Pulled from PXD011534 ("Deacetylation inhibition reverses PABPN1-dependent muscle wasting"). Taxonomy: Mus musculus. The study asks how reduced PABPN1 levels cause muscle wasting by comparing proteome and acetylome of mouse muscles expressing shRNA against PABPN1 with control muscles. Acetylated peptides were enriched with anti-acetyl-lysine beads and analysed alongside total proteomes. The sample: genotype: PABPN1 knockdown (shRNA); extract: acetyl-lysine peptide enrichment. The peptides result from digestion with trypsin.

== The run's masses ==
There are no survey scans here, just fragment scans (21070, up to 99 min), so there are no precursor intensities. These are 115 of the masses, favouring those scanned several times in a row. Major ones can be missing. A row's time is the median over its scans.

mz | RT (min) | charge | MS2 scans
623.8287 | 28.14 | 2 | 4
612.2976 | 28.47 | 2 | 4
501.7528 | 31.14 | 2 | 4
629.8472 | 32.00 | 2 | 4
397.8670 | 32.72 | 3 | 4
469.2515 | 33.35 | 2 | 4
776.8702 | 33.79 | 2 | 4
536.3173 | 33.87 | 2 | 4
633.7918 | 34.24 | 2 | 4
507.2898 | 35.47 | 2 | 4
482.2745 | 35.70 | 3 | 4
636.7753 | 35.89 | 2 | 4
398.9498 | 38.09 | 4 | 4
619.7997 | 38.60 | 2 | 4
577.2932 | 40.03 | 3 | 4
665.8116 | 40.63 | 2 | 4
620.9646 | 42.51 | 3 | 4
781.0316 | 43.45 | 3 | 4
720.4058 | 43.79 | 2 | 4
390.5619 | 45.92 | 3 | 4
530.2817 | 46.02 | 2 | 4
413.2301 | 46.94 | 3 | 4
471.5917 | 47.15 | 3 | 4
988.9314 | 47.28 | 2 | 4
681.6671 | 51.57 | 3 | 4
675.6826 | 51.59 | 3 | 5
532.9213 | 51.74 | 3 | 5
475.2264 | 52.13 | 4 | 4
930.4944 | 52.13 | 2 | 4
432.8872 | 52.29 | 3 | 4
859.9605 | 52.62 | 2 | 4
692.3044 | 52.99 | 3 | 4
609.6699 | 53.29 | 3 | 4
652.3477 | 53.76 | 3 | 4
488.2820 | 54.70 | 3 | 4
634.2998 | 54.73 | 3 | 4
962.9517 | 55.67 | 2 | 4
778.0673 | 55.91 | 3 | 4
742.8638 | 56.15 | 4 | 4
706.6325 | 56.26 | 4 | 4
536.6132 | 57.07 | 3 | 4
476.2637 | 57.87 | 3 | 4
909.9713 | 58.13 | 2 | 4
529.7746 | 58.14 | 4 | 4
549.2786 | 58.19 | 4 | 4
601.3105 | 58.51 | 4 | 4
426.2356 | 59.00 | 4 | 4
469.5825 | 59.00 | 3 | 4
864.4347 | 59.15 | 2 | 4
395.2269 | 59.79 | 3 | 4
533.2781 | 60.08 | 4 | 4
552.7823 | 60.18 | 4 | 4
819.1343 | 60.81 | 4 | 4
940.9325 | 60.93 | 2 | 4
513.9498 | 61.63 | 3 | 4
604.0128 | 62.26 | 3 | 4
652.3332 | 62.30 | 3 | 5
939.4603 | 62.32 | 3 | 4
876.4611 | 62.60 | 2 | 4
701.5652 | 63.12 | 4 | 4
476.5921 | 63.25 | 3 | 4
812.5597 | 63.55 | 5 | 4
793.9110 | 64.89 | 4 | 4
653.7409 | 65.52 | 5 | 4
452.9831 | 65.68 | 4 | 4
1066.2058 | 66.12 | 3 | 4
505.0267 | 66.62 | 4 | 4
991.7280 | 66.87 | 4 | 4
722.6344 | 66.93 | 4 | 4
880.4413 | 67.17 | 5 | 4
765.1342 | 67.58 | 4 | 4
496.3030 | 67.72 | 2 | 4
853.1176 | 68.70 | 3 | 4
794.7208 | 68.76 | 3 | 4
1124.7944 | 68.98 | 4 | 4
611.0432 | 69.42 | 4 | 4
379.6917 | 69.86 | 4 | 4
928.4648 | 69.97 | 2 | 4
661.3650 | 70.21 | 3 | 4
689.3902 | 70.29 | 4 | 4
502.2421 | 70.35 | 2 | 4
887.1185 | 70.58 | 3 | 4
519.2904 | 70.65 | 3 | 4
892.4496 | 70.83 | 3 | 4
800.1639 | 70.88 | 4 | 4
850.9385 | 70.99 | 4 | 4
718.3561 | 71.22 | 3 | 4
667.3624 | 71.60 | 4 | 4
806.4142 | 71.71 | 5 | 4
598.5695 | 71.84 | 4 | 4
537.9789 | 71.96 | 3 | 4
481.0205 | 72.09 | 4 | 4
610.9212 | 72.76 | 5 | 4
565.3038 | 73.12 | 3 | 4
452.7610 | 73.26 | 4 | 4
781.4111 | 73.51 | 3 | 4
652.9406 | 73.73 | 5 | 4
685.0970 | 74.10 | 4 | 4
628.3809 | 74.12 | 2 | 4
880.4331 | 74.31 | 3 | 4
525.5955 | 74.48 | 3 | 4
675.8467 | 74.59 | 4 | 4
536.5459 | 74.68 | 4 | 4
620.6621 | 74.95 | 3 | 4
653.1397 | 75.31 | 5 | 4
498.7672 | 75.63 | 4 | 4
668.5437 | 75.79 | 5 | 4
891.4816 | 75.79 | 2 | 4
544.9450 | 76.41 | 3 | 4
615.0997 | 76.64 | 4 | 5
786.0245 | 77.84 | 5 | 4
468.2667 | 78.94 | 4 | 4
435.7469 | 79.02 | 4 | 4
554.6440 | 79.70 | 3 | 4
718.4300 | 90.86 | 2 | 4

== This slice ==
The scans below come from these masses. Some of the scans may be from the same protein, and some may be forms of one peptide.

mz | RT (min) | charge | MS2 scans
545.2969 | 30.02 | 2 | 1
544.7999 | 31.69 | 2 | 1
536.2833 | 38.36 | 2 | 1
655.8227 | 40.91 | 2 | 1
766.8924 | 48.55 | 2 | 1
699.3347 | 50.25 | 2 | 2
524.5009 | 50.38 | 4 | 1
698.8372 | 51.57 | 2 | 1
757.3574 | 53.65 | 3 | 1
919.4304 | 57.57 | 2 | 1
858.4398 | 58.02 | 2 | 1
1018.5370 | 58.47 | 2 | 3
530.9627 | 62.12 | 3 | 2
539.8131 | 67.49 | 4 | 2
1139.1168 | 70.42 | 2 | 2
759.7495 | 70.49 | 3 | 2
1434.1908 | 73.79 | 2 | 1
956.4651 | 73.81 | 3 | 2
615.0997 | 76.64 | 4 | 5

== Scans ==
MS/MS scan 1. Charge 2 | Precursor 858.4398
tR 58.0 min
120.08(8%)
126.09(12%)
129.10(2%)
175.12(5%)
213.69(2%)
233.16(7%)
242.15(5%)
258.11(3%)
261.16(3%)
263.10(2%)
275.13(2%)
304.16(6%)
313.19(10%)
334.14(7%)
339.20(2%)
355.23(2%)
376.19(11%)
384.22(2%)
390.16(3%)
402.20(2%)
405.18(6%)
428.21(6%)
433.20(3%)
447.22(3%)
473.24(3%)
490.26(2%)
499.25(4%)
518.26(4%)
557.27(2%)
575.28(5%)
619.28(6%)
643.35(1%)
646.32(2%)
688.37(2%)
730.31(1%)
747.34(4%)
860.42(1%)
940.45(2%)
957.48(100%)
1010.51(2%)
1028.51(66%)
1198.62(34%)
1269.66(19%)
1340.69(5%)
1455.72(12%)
Best hit: IFDAAK[Acetyl]APIQWEER (prob. 99%)
Source protein: Isocitrate dehydrogenase [NAD] subunit alpha, mitochondrial (Idh3a, Q9D6R2)
Peaks accounted for: 175.12 [y1], 304.16 [y2], 433.20 [y3], 619.28 [y4], 747.34 [y5], 860.42 [y6], 957.48 [y7], 1028.51 [y8], 1198.62 [y9], 1269.66 [y10], 1340.69 [y11], 1455.72 [y12], 261.16 [b2], 376.19 [b3], 447.22 [b4], 518.26 [b5], 688.37 [b6], 730.31 [y5-NH3], 940.45 [y7-NH3], 1010.51 [y8-H2O], 233.16 [a2], 490.26 [a5], 242.15 [internal AK[Acetyl]], 258.11 [internal DAA], 263.10 [internal FD], 313.19 [internal AAK[Acetyl]], 334.14 [internal FDA], 339.20 [internal K[Acetyl]AP], 384.22 [internal AAK[Acetyl]A], 405.18 [internal FDAA], 428.21 [internal DAAK[Acetyl]], 557.27 [internal IQWE], 120.08 [Imm-F], 126.09 [Imm-K(ac)-NH3]

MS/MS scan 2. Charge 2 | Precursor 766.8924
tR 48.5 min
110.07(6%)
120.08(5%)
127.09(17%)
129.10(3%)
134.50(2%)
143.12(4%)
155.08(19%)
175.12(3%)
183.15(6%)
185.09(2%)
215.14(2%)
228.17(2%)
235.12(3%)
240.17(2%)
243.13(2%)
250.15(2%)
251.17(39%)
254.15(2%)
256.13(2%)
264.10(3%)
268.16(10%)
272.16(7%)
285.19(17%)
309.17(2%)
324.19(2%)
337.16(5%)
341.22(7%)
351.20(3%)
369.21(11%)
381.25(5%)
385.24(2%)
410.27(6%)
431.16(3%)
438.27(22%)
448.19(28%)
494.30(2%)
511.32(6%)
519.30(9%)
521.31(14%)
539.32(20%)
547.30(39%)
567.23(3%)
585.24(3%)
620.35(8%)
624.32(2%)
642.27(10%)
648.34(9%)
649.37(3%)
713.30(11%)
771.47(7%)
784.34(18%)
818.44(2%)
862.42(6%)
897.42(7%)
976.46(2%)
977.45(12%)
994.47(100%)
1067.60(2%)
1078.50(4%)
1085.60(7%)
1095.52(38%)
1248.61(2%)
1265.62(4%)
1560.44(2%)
Best hit: GPLK[Acetyl]TPIAAGHPSMN (prob. 99%)
Source protein: Isocitrate dehydrogenase [NAD] subunit alpha, mitochondrial (Idh3a, Q9D6R2)
Peaks accounted for: 264.10 [y2], 448.19 [y4], 585.24 [y5], 642.27 [y6], 713.30 [y7], 784.34 [y8], 897.42 [y9], 994.47 [y10], 1095.52 [y11], 1265.62 [y12], 155.08 [b2], 268.16 [b3], 438.27 [b4], 539.32 [b5], 1085.60 [b11], 431.16 [y4-NH3], 567.23 [y5-H2O], 976.46 [y10-H2O], 977.45 [y10-NH3], 1078.50 [y11-NH3], 1248.61 [y12-NH3], 624.32 [y12-H2O++], 250.15 [b3-H2O], 521.31 [b5-H2O], 1067.60 [b11-H2O], 127.09 [a2], 240.17 [a3], 410.27 [a4], 511.32 [a5], 185.09 [internal PS], 235.12 [internal HP], 254.15 [internal K[Acetyl]T-H2O], 272.16 [internal K[Acetyl]T], 337.16 [internal AAGH], 351.20 [internal K[Acetyl]TP-H2O], 369.21 [internal K[Acetyl]TP], 381.25 [internal PLK[Acetyl]], 385.24 [internal LK[Acetyl]T], 547.30 [internal PIAAGH], 110.07 [Imm-H], 143.12 [Imm-K(ac)]

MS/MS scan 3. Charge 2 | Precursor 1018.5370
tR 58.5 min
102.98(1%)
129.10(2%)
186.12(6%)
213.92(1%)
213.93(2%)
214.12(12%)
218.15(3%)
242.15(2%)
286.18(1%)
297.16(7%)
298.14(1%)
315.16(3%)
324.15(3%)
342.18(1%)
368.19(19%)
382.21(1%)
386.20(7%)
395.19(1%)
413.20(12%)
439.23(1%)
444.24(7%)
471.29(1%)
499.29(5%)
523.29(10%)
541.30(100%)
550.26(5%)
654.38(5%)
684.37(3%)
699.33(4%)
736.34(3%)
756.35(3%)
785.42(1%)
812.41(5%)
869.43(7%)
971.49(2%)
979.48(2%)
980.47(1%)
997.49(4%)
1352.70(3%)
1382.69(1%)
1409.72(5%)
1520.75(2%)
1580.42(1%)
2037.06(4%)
Best hit: NVTAIQGPGGK[Acetyl]WMIPPEAK (prob. 99%)
Source protein: Isocitrate dehydrogenase [NAD] subunit alpha, mitochondrial (Idh3a, Q9D6R2)
Peaks accounted for: 218.15 [y2], 444.24 [y4], 541.30 [y5], 654.38 [y6], 785.42 [y7], 971.49 [y8], 1352.70 [y12], 1409.72 [y13], 214.12 [b2], 315.16 [b3], 386.20 [b4], 499.29 [b5], 684.37 [b7], 1382.69 [b13], 129.10 [y1-H2O], 523.29 [y5-H2O], 1520.75 [y14-NH3], 297.16 [b3-H2O], 298.14 [b3-NH3], 368.19 [b4-H2O], 186.12 [a2], 471.29 [a5], 242.15 [internal IQ], 286.18 [internal TAI], 324.15 [internal PPE], 382.21 [internal PGGK[Acetyl]], 395.19 [internal PPEA], 699.33 [internal PGGK[Acetyl]WM]

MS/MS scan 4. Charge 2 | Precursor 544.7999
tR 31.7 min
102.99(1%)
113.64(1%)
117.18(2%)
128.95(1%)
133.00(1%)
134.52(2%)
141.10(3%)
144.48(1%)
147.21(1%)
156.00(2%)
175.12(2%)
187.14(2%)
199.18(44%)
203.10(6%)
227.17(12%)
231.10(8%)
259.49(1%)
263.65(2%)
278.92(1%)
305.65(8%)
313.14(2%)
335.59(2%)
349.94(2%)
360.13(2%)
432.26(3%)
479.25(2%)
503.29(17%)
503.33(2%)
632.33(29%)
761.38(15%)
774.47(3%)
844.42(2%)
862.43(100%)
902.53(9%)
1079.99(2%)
Best hit: LITEEASK[Acetyl]R (prob. 99%)
Source protein: Isocitrate dehydrogenase [NAD] subunit alpha, mitochondrial (Idh3a, Q9D6R2)
Peaks accounted for: 175.12 [y1], 432.26 [y3], 503.29 [y4], 632.33 [y5], 761.38 [y6], 862.43 [y7], 227.17 [b2], 844.42 [y7-H2O], 479.25 [y8-H2O++], 199.18 [a2], 203.10 [internal TE-CO], 231.10 [internal TE]

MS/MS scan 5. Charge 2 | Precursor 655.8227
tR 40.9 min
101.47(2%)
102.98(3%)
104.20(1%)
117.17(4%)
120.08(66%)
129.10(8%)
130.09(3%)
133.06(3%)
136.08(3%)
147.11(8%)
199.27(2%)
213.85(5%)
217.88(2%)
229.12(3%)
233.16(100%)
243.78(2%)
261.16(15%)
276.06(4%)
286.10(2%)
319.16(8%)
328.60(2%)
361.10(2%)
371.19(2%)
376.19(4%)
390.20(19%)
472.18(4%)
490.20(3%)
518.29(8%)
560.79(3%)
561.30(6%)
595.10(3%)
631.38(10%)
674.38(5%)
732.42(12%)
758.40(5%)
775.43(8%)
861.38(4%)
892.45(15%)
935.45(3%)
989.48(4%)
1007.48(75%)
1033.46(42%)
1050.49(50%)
Best hit: FIDC[Carbamidomethyl]TLK[Carbamyl]AGDK (prob. 90%)
Source protein: Kelch-like protein 41 (Klhl41, A2AUC9)
Peaks accounted for: 147.11 [y1], 319.16 [y3], 390.20 [y4], 561.30 [y5], 674.38 [y6], 775.43 [y7], 1050.49 [y9], 261.16 [b2], 376.19 [b3], 129.10 [y1-H2O], 130.09 [y1-NH3], 758.40 [y7-NH3], 1033.46 [y9-NH3], 233.16 [a2], 229.12 [internal ID], 276.06 [internal DC[Carbamidomethyl]], 490.20 [internal IDC[Carbamidomethyl]T], 120.08 [Imm-F]

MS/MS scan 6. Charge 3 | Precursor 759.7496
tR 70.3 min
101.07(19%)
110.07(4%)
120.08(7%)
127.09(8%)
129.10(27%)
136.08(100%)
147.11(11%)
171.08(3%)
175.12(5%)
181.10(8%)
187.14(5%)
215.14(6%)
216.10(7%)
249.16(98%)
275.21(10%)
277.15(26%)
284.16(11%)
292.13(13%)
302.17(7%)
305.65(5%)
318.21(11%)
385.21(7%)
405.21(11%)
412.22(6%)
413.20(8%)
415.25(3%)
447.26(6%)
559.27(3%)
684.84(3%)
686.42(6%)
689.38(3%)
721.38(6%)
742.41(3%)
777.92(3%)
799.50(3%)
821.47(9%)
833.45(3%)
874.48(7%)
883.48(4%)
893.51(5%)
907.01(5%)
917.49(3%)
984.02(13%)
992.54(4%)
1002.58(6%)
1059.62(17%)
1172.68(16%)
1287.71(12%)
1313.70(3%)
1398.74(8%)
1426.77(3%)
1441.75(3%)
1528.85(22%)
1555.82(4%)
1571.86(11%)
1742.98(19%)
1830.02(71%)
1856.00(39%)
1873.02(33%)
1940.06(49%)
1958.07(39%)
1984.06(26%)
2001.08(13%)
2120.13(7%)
Best hit: not identified

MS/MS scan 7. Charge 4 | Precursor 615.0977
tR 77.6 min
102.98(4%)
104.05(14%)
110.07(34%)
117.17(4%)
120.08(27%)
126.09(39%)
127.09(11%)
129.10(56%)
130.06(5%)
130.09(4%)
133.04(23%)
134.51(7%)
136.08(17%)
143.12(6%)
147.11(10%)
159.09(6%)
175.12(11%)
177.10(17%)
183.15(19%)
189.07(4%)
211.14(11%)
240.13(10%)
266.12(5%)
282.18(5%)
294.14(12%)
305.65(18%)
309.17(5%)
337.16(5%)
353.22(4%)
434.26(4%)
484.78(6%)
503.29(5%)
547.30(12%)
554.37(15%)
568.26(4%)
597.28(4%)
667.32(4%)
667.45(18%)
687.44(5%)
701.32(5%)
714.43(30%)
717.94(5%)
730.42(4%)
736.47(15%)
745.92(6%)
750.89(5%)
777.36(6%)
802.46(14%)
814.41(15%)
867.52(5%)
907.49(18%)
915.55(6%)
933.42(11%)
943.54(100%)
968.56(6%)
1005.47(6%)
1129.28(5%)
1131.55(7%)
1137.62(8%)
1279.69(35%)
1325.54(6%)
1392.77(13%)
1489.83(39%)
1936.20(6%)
Best hit: MGLKGPLK[Acetyl]TPIAAGHPSMNLLLR (prob. 80%); else MGLK[Acetyl]GPLKTPIAAGHPSMNLLLR (prob. 5%)
Source protein: Isocitrate dehydrogenase [NAD] subunit alpha, mitochondrial (Idh3a, Q9D6R2)
Fragments explained for the first candidate: 175.12 [y1], 943.54 [y8], 1137.62 [y10], 1279.69 [y12], 1392.77 [y13], 1489.83 [y14], 189.07 [b2], 867.52 [b8], 434.26 [b8++], 968.56 [b9], 484.78 [b9++], 266.12 [internal AGH], 282.18 [internal PIA], 337.16 [internal AAGH], 353.22 [internal PIAA], 547.30 [internal PIAAGH], 104.05 [Imm-M], 110.07 [Imm-H], 126.09 [Imm-K(ac)-NH3], 143.12 [Imm-K(ac)]

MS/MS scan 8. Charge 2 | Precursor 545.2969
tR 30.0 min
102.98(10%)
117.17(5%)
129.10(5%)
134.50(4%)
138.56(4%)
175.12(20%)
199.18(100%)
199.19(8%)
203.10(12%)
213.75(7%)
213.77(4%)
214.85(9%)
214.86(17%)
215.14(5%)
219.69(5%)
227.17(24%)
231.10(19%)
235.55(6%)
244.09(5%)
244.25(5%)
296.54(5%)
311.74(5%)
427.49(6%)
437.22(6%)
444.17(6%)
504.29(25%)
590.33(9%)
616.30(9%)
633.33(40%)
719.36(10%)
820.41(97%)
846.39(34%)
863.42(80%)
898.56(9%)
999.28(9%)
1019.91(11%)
Relative to scan 4, this peptide measures about 0.99 Da heavier. Shared peaks include that scan's b2 and y1. Shifted by that mass: that scan's y4 to 504.29, y5 to 633.33, y7 to 863.42.
Best hit: LITEEASK[Carbamyl]R (prob. 90%)
Source protein: Isocitrate dehydrogenase [NAD] subunit alpha, mitochondrial (Idh3a, Q9D6R2)
Peaks accounted for: 175.12 [y1], 504.29 [y4], 633.33 [y5], 863.42 [y7], 227.17 [b2], 616.30 [y5-NH3], 846.39 [y7-NH3], 199.18 [a2], 203.10 [internal TE-CO], 215.14 [internal IT], 231.10 [internal TE]

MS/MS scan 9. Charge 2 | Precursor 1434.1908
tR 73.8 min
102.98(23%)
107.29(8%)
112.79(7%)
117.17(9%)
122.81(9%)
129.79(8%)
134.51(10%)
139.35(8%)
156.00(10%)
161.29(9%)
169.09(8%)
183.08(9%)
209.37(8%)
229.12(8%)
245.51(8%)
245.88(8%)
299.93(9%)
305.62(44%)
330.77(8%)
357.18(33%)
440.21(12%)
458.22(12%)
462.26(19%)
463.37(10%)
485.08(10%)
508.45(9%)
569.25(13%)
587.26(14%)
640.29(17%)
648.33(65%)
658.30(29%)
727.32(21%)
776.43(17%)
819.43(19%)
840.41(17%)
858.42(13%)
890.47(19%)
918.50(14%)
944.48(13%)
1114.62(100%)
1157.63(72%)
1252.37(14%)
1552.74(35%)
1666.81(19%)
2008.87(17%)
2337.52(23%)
Best hit: unidentified

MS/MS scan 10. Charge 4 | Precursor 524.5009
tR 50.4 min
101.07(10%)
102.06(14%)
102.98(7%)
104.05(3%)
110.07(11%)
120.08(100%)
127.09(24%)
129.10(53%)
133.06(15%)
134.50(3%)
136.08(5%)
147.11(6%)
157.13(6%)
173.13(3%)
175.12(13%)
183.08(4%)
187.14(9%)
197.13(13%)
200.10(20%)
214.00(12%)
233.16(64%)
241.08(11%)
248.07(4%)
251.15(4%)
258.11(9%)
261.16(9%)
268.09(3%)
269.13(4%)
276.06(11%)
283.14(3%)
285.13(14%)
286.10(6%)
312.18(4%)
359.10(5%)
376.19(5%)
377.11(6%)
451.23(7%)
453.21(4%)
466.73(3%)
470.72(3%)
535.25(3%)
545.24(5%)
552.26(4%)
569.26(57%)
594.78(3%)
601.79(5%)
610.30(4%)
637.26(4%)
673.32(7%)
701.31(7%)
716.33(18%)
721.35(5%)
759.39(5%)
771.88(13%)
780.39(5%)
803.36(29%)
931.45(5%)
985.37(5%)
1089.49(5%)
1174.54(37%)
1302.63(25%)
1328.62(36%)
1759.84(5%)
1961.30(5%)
Best hit: FIDC[Carbamidomethyl]TLK[Acetyl]AGDKSFPC[Carbamidomethyl]HR at M+1 (prob. 99%)
Source protein: Kelch-like protein 41 (Klhl41, A2AUC9)
Peaks accounted for: 175.12 [y1], 312.18 [y2], 569.26 [y4], 285.13 [y4++], 716.33 [y5], 803.36 [y6], 931.45 [y7], 552.26 [y9++], 1174.54 [y10], 261.16 [b2], 376.19 [b3], 637.26 [b5], 233.16 [a2], 248.07 [internal DC[Carbamidomethyl]-CO], 276.06 [internal DC[Carbamidomethyl]], 359.10 [internal DC[Carbamidomethyl]T-H2O], 377.11 [internal DC[Carbamidomethyl]T], 110.07 [Imm-H], 120.08 [Imm-F]

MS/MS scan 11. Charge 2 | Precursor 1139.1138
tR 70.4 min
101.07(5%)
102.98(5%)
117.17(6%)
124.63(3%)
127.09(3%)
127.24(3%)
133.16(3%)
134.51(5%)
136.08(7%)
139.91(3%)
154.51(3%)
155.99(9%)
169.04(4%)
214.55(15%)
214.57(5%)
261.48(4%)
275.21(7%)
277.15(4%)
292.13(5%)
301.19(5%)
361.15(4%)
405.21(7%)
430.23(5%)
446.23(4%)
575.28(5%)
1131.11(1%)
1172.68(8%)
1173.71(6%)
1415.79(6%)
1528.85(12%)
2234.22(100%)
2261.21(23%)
Best hit: LYQSTLLQDGLK[Acetyl]DLLEEKK at M+1 (prob. 25%); else LYQSTLLQ[Deamidated]DGLK[Acetyl]DLLEEKK (prob. 20%); else LYQSTLLQDGLKDLLEEKK[Acetyl] at M+1 (prob. 5%)
Source protein: Kelch-like protein 41 (Klhl41, A2AUC9), if the peptide is right
Fragments explained for the first candidate: 275.21 [y2], 277.15 [b2], 405.21 [b3], 575.28 [b5-H2O], 101.07 [Imm-Q], 136.08 [Imm-Y]

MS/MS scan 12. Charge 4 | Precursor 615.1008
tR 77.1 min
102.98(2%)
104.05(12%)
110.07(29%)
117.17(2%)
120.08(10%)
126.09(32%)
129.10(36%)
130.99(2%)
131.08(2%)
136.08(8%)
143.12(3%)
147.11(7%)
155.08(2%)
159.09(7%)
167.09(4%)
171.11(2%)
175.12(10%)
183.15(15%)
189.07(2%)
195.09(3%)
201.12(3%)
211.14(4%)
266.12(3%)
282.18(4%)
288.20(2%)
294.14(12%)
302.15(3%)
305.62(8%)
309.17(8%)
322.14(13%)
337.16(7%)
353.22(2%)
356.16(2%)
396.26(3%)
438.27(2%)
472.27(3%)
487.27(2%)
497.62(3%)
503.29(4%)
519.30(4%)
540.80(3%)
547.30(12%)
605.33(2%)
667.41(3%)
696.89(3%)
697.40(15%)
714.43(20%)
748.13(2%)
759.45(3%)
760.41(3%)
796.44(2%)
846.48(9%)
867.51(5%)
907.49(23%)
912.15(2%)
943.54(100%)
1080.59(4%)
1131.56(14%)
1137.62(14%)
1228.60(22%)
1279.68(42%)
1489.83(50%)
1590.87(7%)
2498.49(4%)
Best hit: MGLKGPLK[Acetyl]TPIAAGHPSMNLLLR (prob. 99%)
Source protein: Isocitrate dehydrogenase [NAD] subunit alpha, mitochondrial (Idh3a, Q9D6R2)
Peaks accounted for: 175.12 [y1], 288.20 [y2], 759.45 [y6], 846.48 [y7], 943.54 [y8], 472.27 [y8++], 1080.59 [y9], 540.80 [y9++], 1137.62 [y10], 1279.68 [y12], 696.89 [y13++], 1489.83 [y14], 1590.87 [y15], 189.07 [b2], 302.15 [b3], 487.27 [b5], 697.40 [b7], 867.51 [b8], 155.08 [internal GP], 167.09 [internal GH-CO], 171.11 [internal GL], 183.15 [internal PL-CO], 195.09 [internal GH], 211.14 [internal PL], 266.12 [internal AGH], 282.18 [internal PIA], 337.16 [internal AAGH], 353.22 [internal PIAA], 396.26 [internal LKGP], 438.27 [internal GPLK[Acetyl]], 547.30 [internal PIAAGH], 104.05 [Imm-M], 110.07 [Imm-H], 126.09 [Imm-K(ac)-NH3], 143.12 [Imm-K(ac)]

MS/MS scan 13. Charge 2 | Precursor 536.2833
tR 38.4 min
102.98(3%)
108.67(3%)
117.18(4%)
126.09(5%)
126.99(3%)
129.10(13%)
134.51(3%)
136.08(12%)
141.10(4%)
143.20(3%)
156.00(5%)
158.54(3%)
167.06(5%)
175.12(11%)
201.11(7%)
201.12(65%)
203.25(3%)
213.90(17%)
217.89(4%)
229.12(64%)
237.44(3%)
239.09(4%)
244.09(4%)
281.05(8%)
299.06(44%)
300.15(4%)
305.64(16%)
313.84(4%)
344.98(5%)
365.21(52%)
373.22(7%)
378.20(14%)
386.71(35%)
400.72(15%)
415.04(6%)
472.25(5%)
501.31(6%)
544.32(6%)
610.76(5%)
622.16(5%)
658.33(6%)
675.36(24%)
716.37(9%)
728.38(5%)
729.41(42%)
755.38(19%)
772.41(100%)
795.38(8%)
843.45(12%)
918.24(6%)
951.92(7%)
Best hit: DLAPMK[Carbamyl]TPR (prob. 90%)
Source protein: Kelch-like protein 41 (Klhl41, A2AUC9)
Peaks accounted for: 175.12 [y1], 373.22 [y3], 544.32 [y4], 675.36 [y5], 772.41 [y6], 386.71 [y6++], 843.45 [y7], 229.12 [b2], 300.15 [b3], 658.33 [y5-NH3], 755.38 [y6-NH3], 378.20 [y6-NH3++], 201.12 [a2]

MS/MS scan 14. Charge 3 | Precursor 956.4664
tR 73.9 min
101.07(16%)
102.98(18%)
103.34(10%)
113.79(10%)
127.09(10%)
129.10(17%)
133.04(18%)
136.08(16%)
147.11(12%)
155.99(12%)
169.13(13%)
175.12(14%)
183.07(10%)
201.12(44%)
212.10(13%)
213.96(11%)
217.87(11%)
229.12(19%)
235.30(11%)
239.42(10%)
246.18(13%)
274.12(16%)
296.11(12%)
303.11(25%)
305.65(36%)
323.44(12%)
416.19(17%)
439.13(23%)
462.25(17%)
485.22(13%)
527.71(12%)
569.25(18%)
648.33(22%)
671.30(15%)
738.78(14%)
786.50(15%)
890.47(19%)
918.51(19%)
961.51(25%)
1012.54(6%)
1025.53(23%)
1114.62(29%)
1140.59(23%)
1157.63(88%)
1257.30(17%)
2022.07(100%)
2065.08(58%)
Best hit: DLQTEASLDSVLC[Carbamidomethyl]YDPVAAK[Carbamyl]WSEVK (prob. 40%)
Source protein: Kelch-like protein 41 (Klhl41, A2AUC9), if the peptide is right
Peaks accounted for: 147.11 [y1], 246.18 [y2], 462.25 [y4], 648.33 [y5], 890.47 [y7], 961.51 [y8], 1157.63 [y10], 229.12 [b2], 129.10 [y1-H2O], 1140.59 [y10-NH3], 569.25 [b5-H2O], 201.12 [a2], 439.13 [internal C[Carbamidomethyl]YD], 101.07 [Imm-Q], 133.04 [Imm-C(cam)], 136.08 [Imm-Y]

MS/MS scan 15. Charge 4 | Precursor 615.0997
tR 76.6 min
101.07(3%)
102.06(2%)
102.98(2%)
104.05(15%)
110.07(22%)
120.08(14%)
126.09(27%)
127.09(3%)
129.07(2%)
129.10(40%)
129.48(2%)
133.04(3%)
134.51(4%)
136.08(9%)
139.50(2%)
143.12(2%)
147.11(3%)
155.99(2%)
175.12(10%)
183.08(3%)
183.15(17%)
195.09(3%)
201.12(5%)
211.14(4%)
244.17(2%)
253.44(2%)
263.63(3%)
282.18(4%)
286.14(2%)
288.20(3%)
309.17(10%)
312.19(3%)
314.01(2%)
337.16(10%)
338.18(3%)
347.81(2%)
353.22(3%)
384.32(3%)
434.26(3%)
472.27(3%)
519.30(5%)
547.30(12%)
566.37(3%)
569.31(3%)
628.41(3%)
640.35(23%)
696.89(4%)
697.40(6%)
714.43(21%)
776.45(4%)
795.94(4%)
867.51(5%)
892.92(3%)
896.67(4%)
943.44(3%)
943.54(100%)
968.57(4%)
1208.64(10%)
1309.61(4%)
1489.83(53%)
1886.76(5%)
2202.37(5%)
The same precursor as scan 12 and at about the same time. Recurring here: that scan's b7, b8, y1, y2, y8, y8++, y13++ and y14.
Best hit: MGLKGPLK[Acetyl]TPIAAGHPSMNLLLR (prob. 98%)
Source protein: Isocitrate dehydrogenase [NAD] subunit alpha, mitochondrial (Idh3a, Q9D6R2)
Peaks accounted for: 175.12 [y1], 288.20 [y2], 628.41 [y5], 943.54 [y8], 472.27 [y8++], 569.31 [y10++], 1208.64 [y11], 640.35 [y12++], 696.89 [y13++], 1489.83 [y14], 795.94 [y15++], 697.40 [b7], 867.51 [b8], 434.26 [b8++], 968.57 [b9], 101.07 [internal AG-CO], 129.07 [internal AG], 183.15 [internal PL-CO], 195.09 [internal GH], 211.14 [internal PL], 282.18 [internal PIA], 312.19 [internal TPI], 337.16 [internal AAGH], 353.22 [internal PIAA], 547.30 [internal PIAAGH], 104.05 [Imm-M], 110.07 [Imm-H], 126.09 [Imm-K(ac)-NH3], 143.12 [Imm-K(ac)]

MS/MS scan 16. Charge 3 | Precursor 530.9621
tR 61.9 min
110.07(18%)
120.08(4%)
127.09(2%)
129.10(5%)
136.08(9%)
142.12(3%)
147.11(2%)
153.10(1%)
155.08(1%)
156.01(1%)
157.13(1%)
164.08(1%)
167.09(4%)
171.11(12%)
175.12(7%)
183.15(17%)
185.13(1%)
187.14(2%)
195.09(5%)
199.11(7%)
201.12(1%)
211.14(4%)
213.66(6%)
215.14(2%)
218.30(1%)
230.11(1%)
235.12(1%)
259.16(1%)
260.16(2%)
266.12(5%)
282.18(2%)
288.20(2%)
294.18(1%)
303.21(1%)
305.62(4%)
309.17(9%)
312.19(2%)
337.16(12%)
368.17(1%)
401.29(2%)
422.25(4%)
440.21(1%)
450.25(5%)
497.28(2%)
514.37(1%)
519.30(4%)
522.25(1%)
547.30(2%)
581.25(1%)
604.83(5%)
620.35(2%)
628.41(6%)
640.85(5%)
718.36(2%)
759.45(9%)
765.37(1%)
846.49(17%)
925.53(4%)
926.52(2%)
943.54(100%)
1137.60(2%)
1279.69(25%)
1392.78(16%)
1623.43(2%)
Compared with scan 15, this peptide measures about 866.51 Da lighter. The peaks in common include that scan's y1, y2, y5 and y8.
Best hit: TPIAAGHPSMNLLLR (prob. 99%)
Source protein: Isocitrate dehydrogenase [NAD] subunit alpha, mitochondrial (Idh3a, Q9D6R2)
Peaks accounted for: 175.12 [y1], 288.20 [y2], 401.29 [y3], 514.37 [y4], 628.41 [y5], 759.45 [y6], 846.49 [y7], 943.54 [y8], 604.83 [y11++], 1279.69 [y12], 1392.78 [y13], 497.28 [y14+++], 199.11 [b2], 312.19 [b3], 925.53 [y8-H2O], 294.18 [b3-H2O], 171.11 [a2], 157.13 [internal IA-CO], 167.09 [internal GH-CO], 183.15 [internal PI-CO], 185.13 [internal IA], 195.09 [internal GH], 211.14 [internal PI], 235.12 [internal HP], 266.12 [internal AGH], 282.18 [internal PIA], 337.16 [internal AAGH], 547.30 [internal PIAAGH], 110.07 [Imm-H]

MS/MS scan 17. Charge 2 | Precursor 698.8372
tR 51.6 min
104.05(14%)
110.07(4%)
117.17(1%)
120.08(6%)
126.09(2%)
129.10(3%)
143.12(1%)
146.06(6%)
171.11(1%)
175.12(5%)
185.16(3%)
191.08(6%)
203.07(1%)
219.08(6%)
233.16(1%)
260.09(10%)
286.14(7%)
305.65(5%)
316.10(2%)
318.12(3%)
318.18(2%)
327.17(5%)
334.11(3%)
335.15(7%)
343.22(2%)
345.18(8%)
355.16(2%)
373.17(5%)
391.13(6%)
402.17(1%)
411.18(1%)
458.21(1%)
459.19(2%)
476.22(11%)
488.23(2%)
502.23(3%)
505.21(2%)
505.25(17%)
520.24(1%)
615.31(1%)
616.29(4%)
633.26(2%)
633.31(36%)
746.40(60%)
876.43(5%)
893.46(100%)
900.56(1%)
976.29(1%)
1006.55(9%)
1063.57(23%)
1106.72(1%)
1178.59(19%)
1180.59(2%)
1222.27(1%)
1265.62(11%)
Best hit: MSDGLFLQK[Acetyl]C[Carbamidomethyl]R (prob. 99%)
Source protein: Isocitrate dehydrogenase [NAD] subunit alpha, mitochondrial (Idh3a, Q9D6R2)
Peaks accounted for: 175.12 [y1], 335.15 [y2], 505.25 [y3], 633.31 [y4], 746.40 [y5], 893.46 [y6], 1006.55 [y7], 1063.57 [y8], 1178.59 [y9], 1265.62 [y10], 219.08 [b2], 334.11 [b3], 391.13 [b4], 318.12 [y2-NH3], 488.23 [y3-NH3], 616.29 [y4-NH3], 876.43 [y6-NH3], 316.10 [b3-H2O], 191.08 [a2], 171.11 [internal GL], 203.07 [internal SD], 260.09 [internal SDG], 286.14 [internal DGL], 318.18 [internal GLF], 373.17 [internal SDGL], 104.05 [Imm-M], 120.08 [Imm-F], 126.09 [Imm-K(ac)-NH3], 143.12 [Imm-K(ac)]

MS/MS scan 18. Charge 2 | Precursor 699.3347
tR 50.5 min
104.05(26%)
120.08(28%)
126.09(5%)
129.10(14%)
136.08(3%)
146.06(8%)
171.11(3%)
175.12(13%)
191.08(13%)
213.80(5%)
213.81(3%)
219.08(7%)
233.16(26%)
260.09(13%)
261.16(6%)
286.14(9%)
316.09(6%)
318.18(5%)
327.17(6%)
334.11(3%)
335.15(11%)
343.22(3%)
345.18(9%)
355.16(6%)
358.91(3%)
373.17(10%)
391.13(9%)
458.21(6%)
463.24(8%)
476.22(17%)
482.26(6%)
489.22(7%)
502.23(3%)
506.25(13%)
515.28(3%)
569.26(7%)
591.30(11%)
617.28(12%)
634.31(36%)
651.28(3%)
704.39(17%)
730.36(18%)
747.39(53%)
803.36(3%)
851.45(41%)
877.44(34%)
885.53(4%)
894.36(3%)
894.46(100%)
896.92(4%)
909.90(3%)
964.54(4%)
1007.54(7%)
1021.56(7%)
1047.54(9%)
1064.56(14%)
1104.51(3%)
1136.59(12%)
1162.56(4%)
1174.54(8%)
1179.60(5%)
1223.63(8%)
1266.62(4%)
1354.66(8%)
Against scan 17, the neutral mass is about 0.99 Da heavier. Shared peaks include scan 17's b2, b3, b4, y1 and y2. Shifted by that mass: that scan's y3 to 506.25, y4 to 634.31, y5 to 747.39, y6 to 894.46, y7 to 1007.54.
Best hit: MSDGLFLQK[Carbamyl]C[Carbamidomethyl]R (prob. 90%)
Source protein: Isocitrate dehydrogenase [NAD] subunit alpha, mitochondrial (Idh3a, Q9D6R2)
Peaks accounted for: 175.12 [y1], 335.15 [y2], 506.25 [y3], 634.31 [y4], 747.39 [y5], 894.46 [y6], 1007.54 [y7], 1064.56 [y8], 1179.60 [y9], 1266.62 [y10], 219.08 [b2], 334.11 [b3], 391.13 [b4], 651.28 [b6], 489.22 [y3-NH3], 617.28 [y4-NH3], 730.36 [y5-NH3], 877.44 [y6-NH3], 1047.54 [y8-NH3], 1162.56 [y9-NH3], 316.09 [b3-H2O], 191.08 [a2], 171.11 [internal GL], 233.16 [internal LF-CO], 260.09 [internal SDG], 261.16 [internal LF], 286.14 [internal DGL], 318.18 [internal GLF], 373.17 [internal SDGL], 104.05 [Imm-M], 120.08 [Imm-F]

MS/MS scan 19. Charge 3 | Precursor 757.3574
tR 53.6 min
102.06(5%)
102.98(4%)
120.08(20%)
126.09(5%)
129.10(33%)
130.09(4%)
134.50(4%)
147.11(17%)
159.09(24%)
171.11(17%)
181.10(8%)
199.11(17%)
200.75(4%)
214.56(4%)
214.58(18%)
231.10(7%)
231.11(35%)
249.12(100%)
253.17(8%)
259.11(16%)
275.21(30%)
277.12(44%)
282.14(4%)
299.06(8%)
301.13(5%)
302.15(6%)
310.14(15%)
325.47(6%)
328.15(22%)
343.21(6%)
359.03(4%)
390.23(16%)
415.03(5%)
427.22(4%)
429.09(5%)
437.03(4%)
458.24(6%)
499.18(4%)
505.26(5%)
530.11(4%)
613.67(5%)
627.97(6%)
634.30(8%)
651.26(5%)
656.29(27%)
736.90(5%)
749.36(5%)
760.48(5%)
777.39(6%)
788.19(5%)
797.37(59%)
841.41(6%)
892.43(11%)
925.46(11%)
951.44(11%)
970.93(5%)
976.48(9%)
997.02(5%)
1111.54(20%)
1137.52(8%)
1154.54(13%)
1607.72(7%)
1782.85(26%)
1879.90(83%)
Best hit: EFAPTEVNDIWK[Acetyl]YEDDKK at M+1 (prob. 85%)
Source protein: Kelch-like protein 41 (Klhl41, A2AUC9)
Peaks accounted for: 147.11 [y1], 275.21 [y2], 390.23 [y3], 505.26 [y4], 634.30 [y5], 797.37 [y6], 277.12 [b2], 129.10 [y1-H2O], 130.09 [y1-NH3], 259.11 [b2-H2O], 102.06 [a1], 249.12 [a2], 310.14 [internal PTE-H2O], 328.15 [internal PTE], 427.22 [internal PTEV], 656.29 [internal PTEVND], 120.08 [Imm-F], 126.09 [Imm-K(ac)-NH3], 159.09 [Imm-W]

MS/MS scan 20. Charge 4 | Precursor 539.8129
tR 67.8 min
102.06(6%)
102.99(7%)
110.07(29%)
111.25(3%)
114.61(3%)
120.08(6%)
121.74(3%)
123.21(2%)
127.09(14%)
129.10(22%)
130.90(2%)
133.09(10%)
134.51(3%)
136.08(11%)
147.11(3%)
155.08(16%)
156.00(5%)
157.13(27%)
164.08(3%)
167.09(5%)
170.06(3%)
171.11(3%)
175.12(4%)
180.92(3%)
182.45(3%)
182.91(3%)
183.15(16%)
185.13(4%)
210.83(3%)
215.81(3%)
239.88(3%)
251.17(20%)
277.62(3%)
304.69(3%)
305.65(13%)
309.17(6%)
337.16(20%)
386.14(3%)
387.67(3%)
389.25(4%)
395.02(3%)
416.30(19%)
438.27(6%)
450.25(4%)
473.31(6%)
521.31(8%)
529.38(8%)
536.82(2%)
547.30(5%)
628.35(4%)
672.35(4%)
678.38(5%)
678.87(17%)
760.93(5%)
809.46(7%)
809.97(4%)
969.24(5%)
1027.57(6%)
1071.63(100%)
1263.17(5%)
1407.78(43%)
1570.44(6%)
Relative to scan 2, the neutral mass is about 623.45 Da heavier. Recurring here: scan 2's b2 and b4. Moved by the same mass: that scan's y4 to 1071.63 (y9 here), y8 to 1407.78 (y13 here).
Best hit: GPLK[Acetyl]TPIAAGHPSMNLLLRK (prob. 90%)
Source protein: Isocitrate dehydrogenase [NAD] subunit alpha, mitochondrial (Idh3a, Q9D6R2)
Peaks accounted for: 147.11 [y1], 416.30 [y3], 529.38 [y4], 1071.63 [y9], 1407.78 [y13], 760.93 [y14++], 809.46 [y15++], 155.08 [b2], 438.27 [b4], 129.10 [y1-H2O], 521.31 [b5-H2O], 127.09 [a2], 157.13 [internal IA-CO], 185.13 [internal IA], 337.16 [internal AAGH], 547.30 [internal PIAAGH], 110.07 [Imm-H]

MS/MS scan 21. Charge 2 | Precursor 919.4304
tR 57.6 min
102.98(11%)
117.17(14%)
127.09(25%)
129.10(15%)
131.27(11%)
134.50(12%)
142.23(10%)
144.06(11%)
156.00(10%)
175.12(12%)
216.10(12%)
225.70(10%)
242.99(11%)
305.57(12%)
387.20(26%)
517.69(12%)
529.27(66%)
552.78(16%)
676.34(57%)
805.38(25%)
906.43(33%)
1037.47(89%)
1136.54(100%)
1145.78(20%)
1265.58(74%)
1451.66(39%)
Best hit: TNK[Acetyl]WEVMTEFPQER at M+1 (prob. 99%)
Source protein: Kelch-like protein 41 (Klhl41, A2AUC9)
Peaks accounted for: 175.12 [y1], 529.27 [y4], 676.34 [y5], 805.38 [y6], 906.43 [y7], 1037.47 [y8], 1136.54 [y9], 1265.58 [y10], 1451.66 [y11], 216.10 [b2]

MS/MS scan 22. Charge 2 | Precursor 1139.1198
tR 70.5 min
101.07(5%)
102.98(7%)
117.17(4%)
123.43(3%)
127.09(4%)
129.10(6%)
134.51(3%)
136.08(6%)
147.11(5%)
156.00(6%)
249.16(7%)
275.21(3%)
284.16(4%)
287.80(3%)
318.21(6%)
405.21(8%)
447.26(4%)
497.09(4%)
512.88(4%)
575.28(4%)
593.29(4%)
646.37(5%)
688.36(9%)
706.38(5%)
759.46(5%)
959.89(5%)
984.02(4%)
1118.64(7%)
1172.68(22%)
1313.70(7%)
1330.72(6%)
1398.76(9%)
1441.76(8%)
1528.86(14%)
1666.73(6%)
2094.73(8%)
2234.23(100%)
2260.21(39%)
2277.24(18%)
Best hit: LYQSTLLQDGLK[Acetyl]DLLEEKK at M+1 (prob. 90%)
Source protein: Kelch-like protein 41 (Klhl41, A2AUC9)
Peaks accounted for: 147.11 [y1], 275.21 [y2], 646.37 [y5], 759.46 [y6], 405.21 [b3], 593.29 [b5], 706.38 [b6], 129.10 [y1-H2O], 575.28 [b5-H2O], 688.36 [b6-H2O], 249.16 [a2], 101.07 [Imm-Q], 136.08 [Imm-Y]

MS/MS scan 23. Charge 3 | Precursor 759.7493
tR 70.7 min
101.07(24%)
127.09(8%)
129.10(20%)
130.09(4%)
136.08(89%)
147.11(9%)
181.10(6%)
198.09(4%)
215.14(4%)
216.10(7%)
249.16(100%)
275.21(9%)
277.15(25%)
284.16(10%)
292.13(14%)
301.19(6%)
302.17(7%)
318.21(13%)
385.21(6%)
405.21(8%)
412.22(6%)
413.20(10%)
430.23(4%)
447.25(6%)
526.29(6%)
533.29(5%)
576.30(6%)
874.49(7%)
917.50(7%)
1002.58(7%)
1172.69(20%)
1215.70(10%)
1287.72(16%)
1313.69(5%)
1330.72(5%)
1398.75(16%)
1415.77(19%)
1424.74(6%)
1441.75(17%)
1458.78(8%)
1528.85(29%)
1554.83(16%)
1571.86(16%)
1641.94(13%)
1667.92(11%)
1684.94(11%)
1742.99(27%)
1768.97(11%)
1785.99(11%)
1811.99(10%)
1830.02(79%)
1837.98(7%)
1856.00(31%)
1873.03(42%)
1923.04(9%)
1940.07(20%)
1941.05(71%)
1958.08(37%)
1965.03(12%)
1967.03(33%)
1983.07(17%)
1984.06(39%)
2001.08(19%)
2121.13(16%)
Best hit: LYQSTLLQDGLKDLLEEK[Carbamyl]K (prob. 90%)
Source protein: Kelch-like protein 41 (Klhl41, A2AUC9)
Peaks accounted for: 147.11 [y1], 318.21 [y2], 447.25 [y3], 576.30 [y4], 917.50 [y7], 1215.70 [y10], 1330.72 [y11], 1458.78 [y12], 1571.86 [y13], 1684.94 [y14], 1785.99 [y15], 1873.03 [y16], 2001.08 [y17], 277.15 [b2], 405.21 [b3], 129.10 [y1-H2O], 130.09 [y1-NH3], 301.19 [y2-NH3], 430.23 [y3-NH3], 1313.69 [y11-NH3], 1441.75 [y12-NH3], 1554.83 [y13-NH3], 1667.92 [y14-NH3], 1768.97 [y15-NH3], 1856.00 [y16-NH3], 1983.07 [y17-H2O], 1984.06 [y17-NH3], 249.16 [a2], 198.09 [internal QS-H2O], 215.14 [internal TL], 216.10 [internal QS], 284.16 [internal STL-H2O], 292.13 [internal YQ], 302.17 [internal STL], 101.07 [Imm-Q], 136.08 [Imm-Y]

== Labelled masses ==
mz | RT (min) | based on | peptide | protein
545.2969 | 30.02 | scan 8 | LITEEASK[Carbamyl]R | Idh3a
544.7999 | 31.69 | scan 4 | LITEEASK[Acetyl]R | Idh3a
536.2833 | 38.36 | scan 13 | DLAPMK[Carbamyl]TPR | Klhl41
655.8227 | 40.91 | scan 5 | FIDC[Carbamidomethyl]TLK[Carbamyl]AGDK | Klhl41
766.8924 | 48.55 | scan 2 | GPLK[Acetyl]TPIAAGHPSMN | Idh3a
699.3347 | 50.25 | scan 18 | MSDGLFLQK[Carbamyl]C[Carbamidomethyl]R | Idh3a
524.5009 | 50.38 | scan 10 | FIDC[Carbamidomethyl]TLK[Acetyl]AGDKSFPC[Carbamidomethyl]HR at M+1 | Klhl41
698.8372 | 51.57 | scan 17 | MSDGLFLQK[Acetyl]C[Carbamidomethyl]R | Idh3a
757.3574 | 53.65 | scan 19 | EFAPTEVNDIWK[Acetyl]YEDDKK at M+1 | Klhl41
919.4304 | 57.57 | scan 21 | TNK[Acetyl]WEVMTEFPQER at M+1 | Klhl41
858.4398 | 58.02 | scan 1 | IFDAAK[Acetyl]APIQWEER | Idh3a
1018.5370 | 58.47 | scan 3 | NVTAIQGPGGK[Acetyl]WMIPPEAK | Idh3a
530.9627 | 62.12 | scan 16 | TPIAAGHPSMNLLLR | Idh3a
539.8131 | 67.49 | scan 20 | GPLK[Acetyl]TPIAAGHPSMNLLLRK | Idh3a
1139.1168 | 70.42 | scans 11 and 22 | LYQSTLLQDGLK[Acetyl]DLLEEKK at M+1 | Klhl41
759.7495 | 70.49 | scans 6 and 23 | LYQSTLLQDGLKDLLEEK[Carbamyl]K | Klhl41
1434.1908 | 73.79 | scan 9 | unknown | -
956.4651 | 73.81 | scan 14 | DLQTEASLDSVLC[Carbamidomethyl]YDPVAAK[Carbamyl]WSEVK (only a guess) | Klhl41, if the peptide is right
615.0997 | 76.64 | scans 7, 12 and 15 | MGLKGPLK[Acetyl]TPIAAGHPSMNLLLR | Idh3a

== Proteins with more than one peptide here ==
- Scans 1, 2, 3, 4, 7, 8, 12, 15, 16, 17, 18 and 20: 8 peptides of Isocitrate dehydrogenase [NAD] subunit alpha, mitochondrial (Idh3a, Q9D6R2). These scans cover residues 53-85, 93-116, 170-178 and 206-216 of its 366 residues.
- Scans 5, 10, 13, 19, 21, 22 and 23: 6 peptides of Kelch-like protein 41 (Klhl41, A2AUC9). These scans cover residues 13-48, 477-485, 519-532 and 559-576 of its 606 residues. Scans 11 and 14 may belong here too.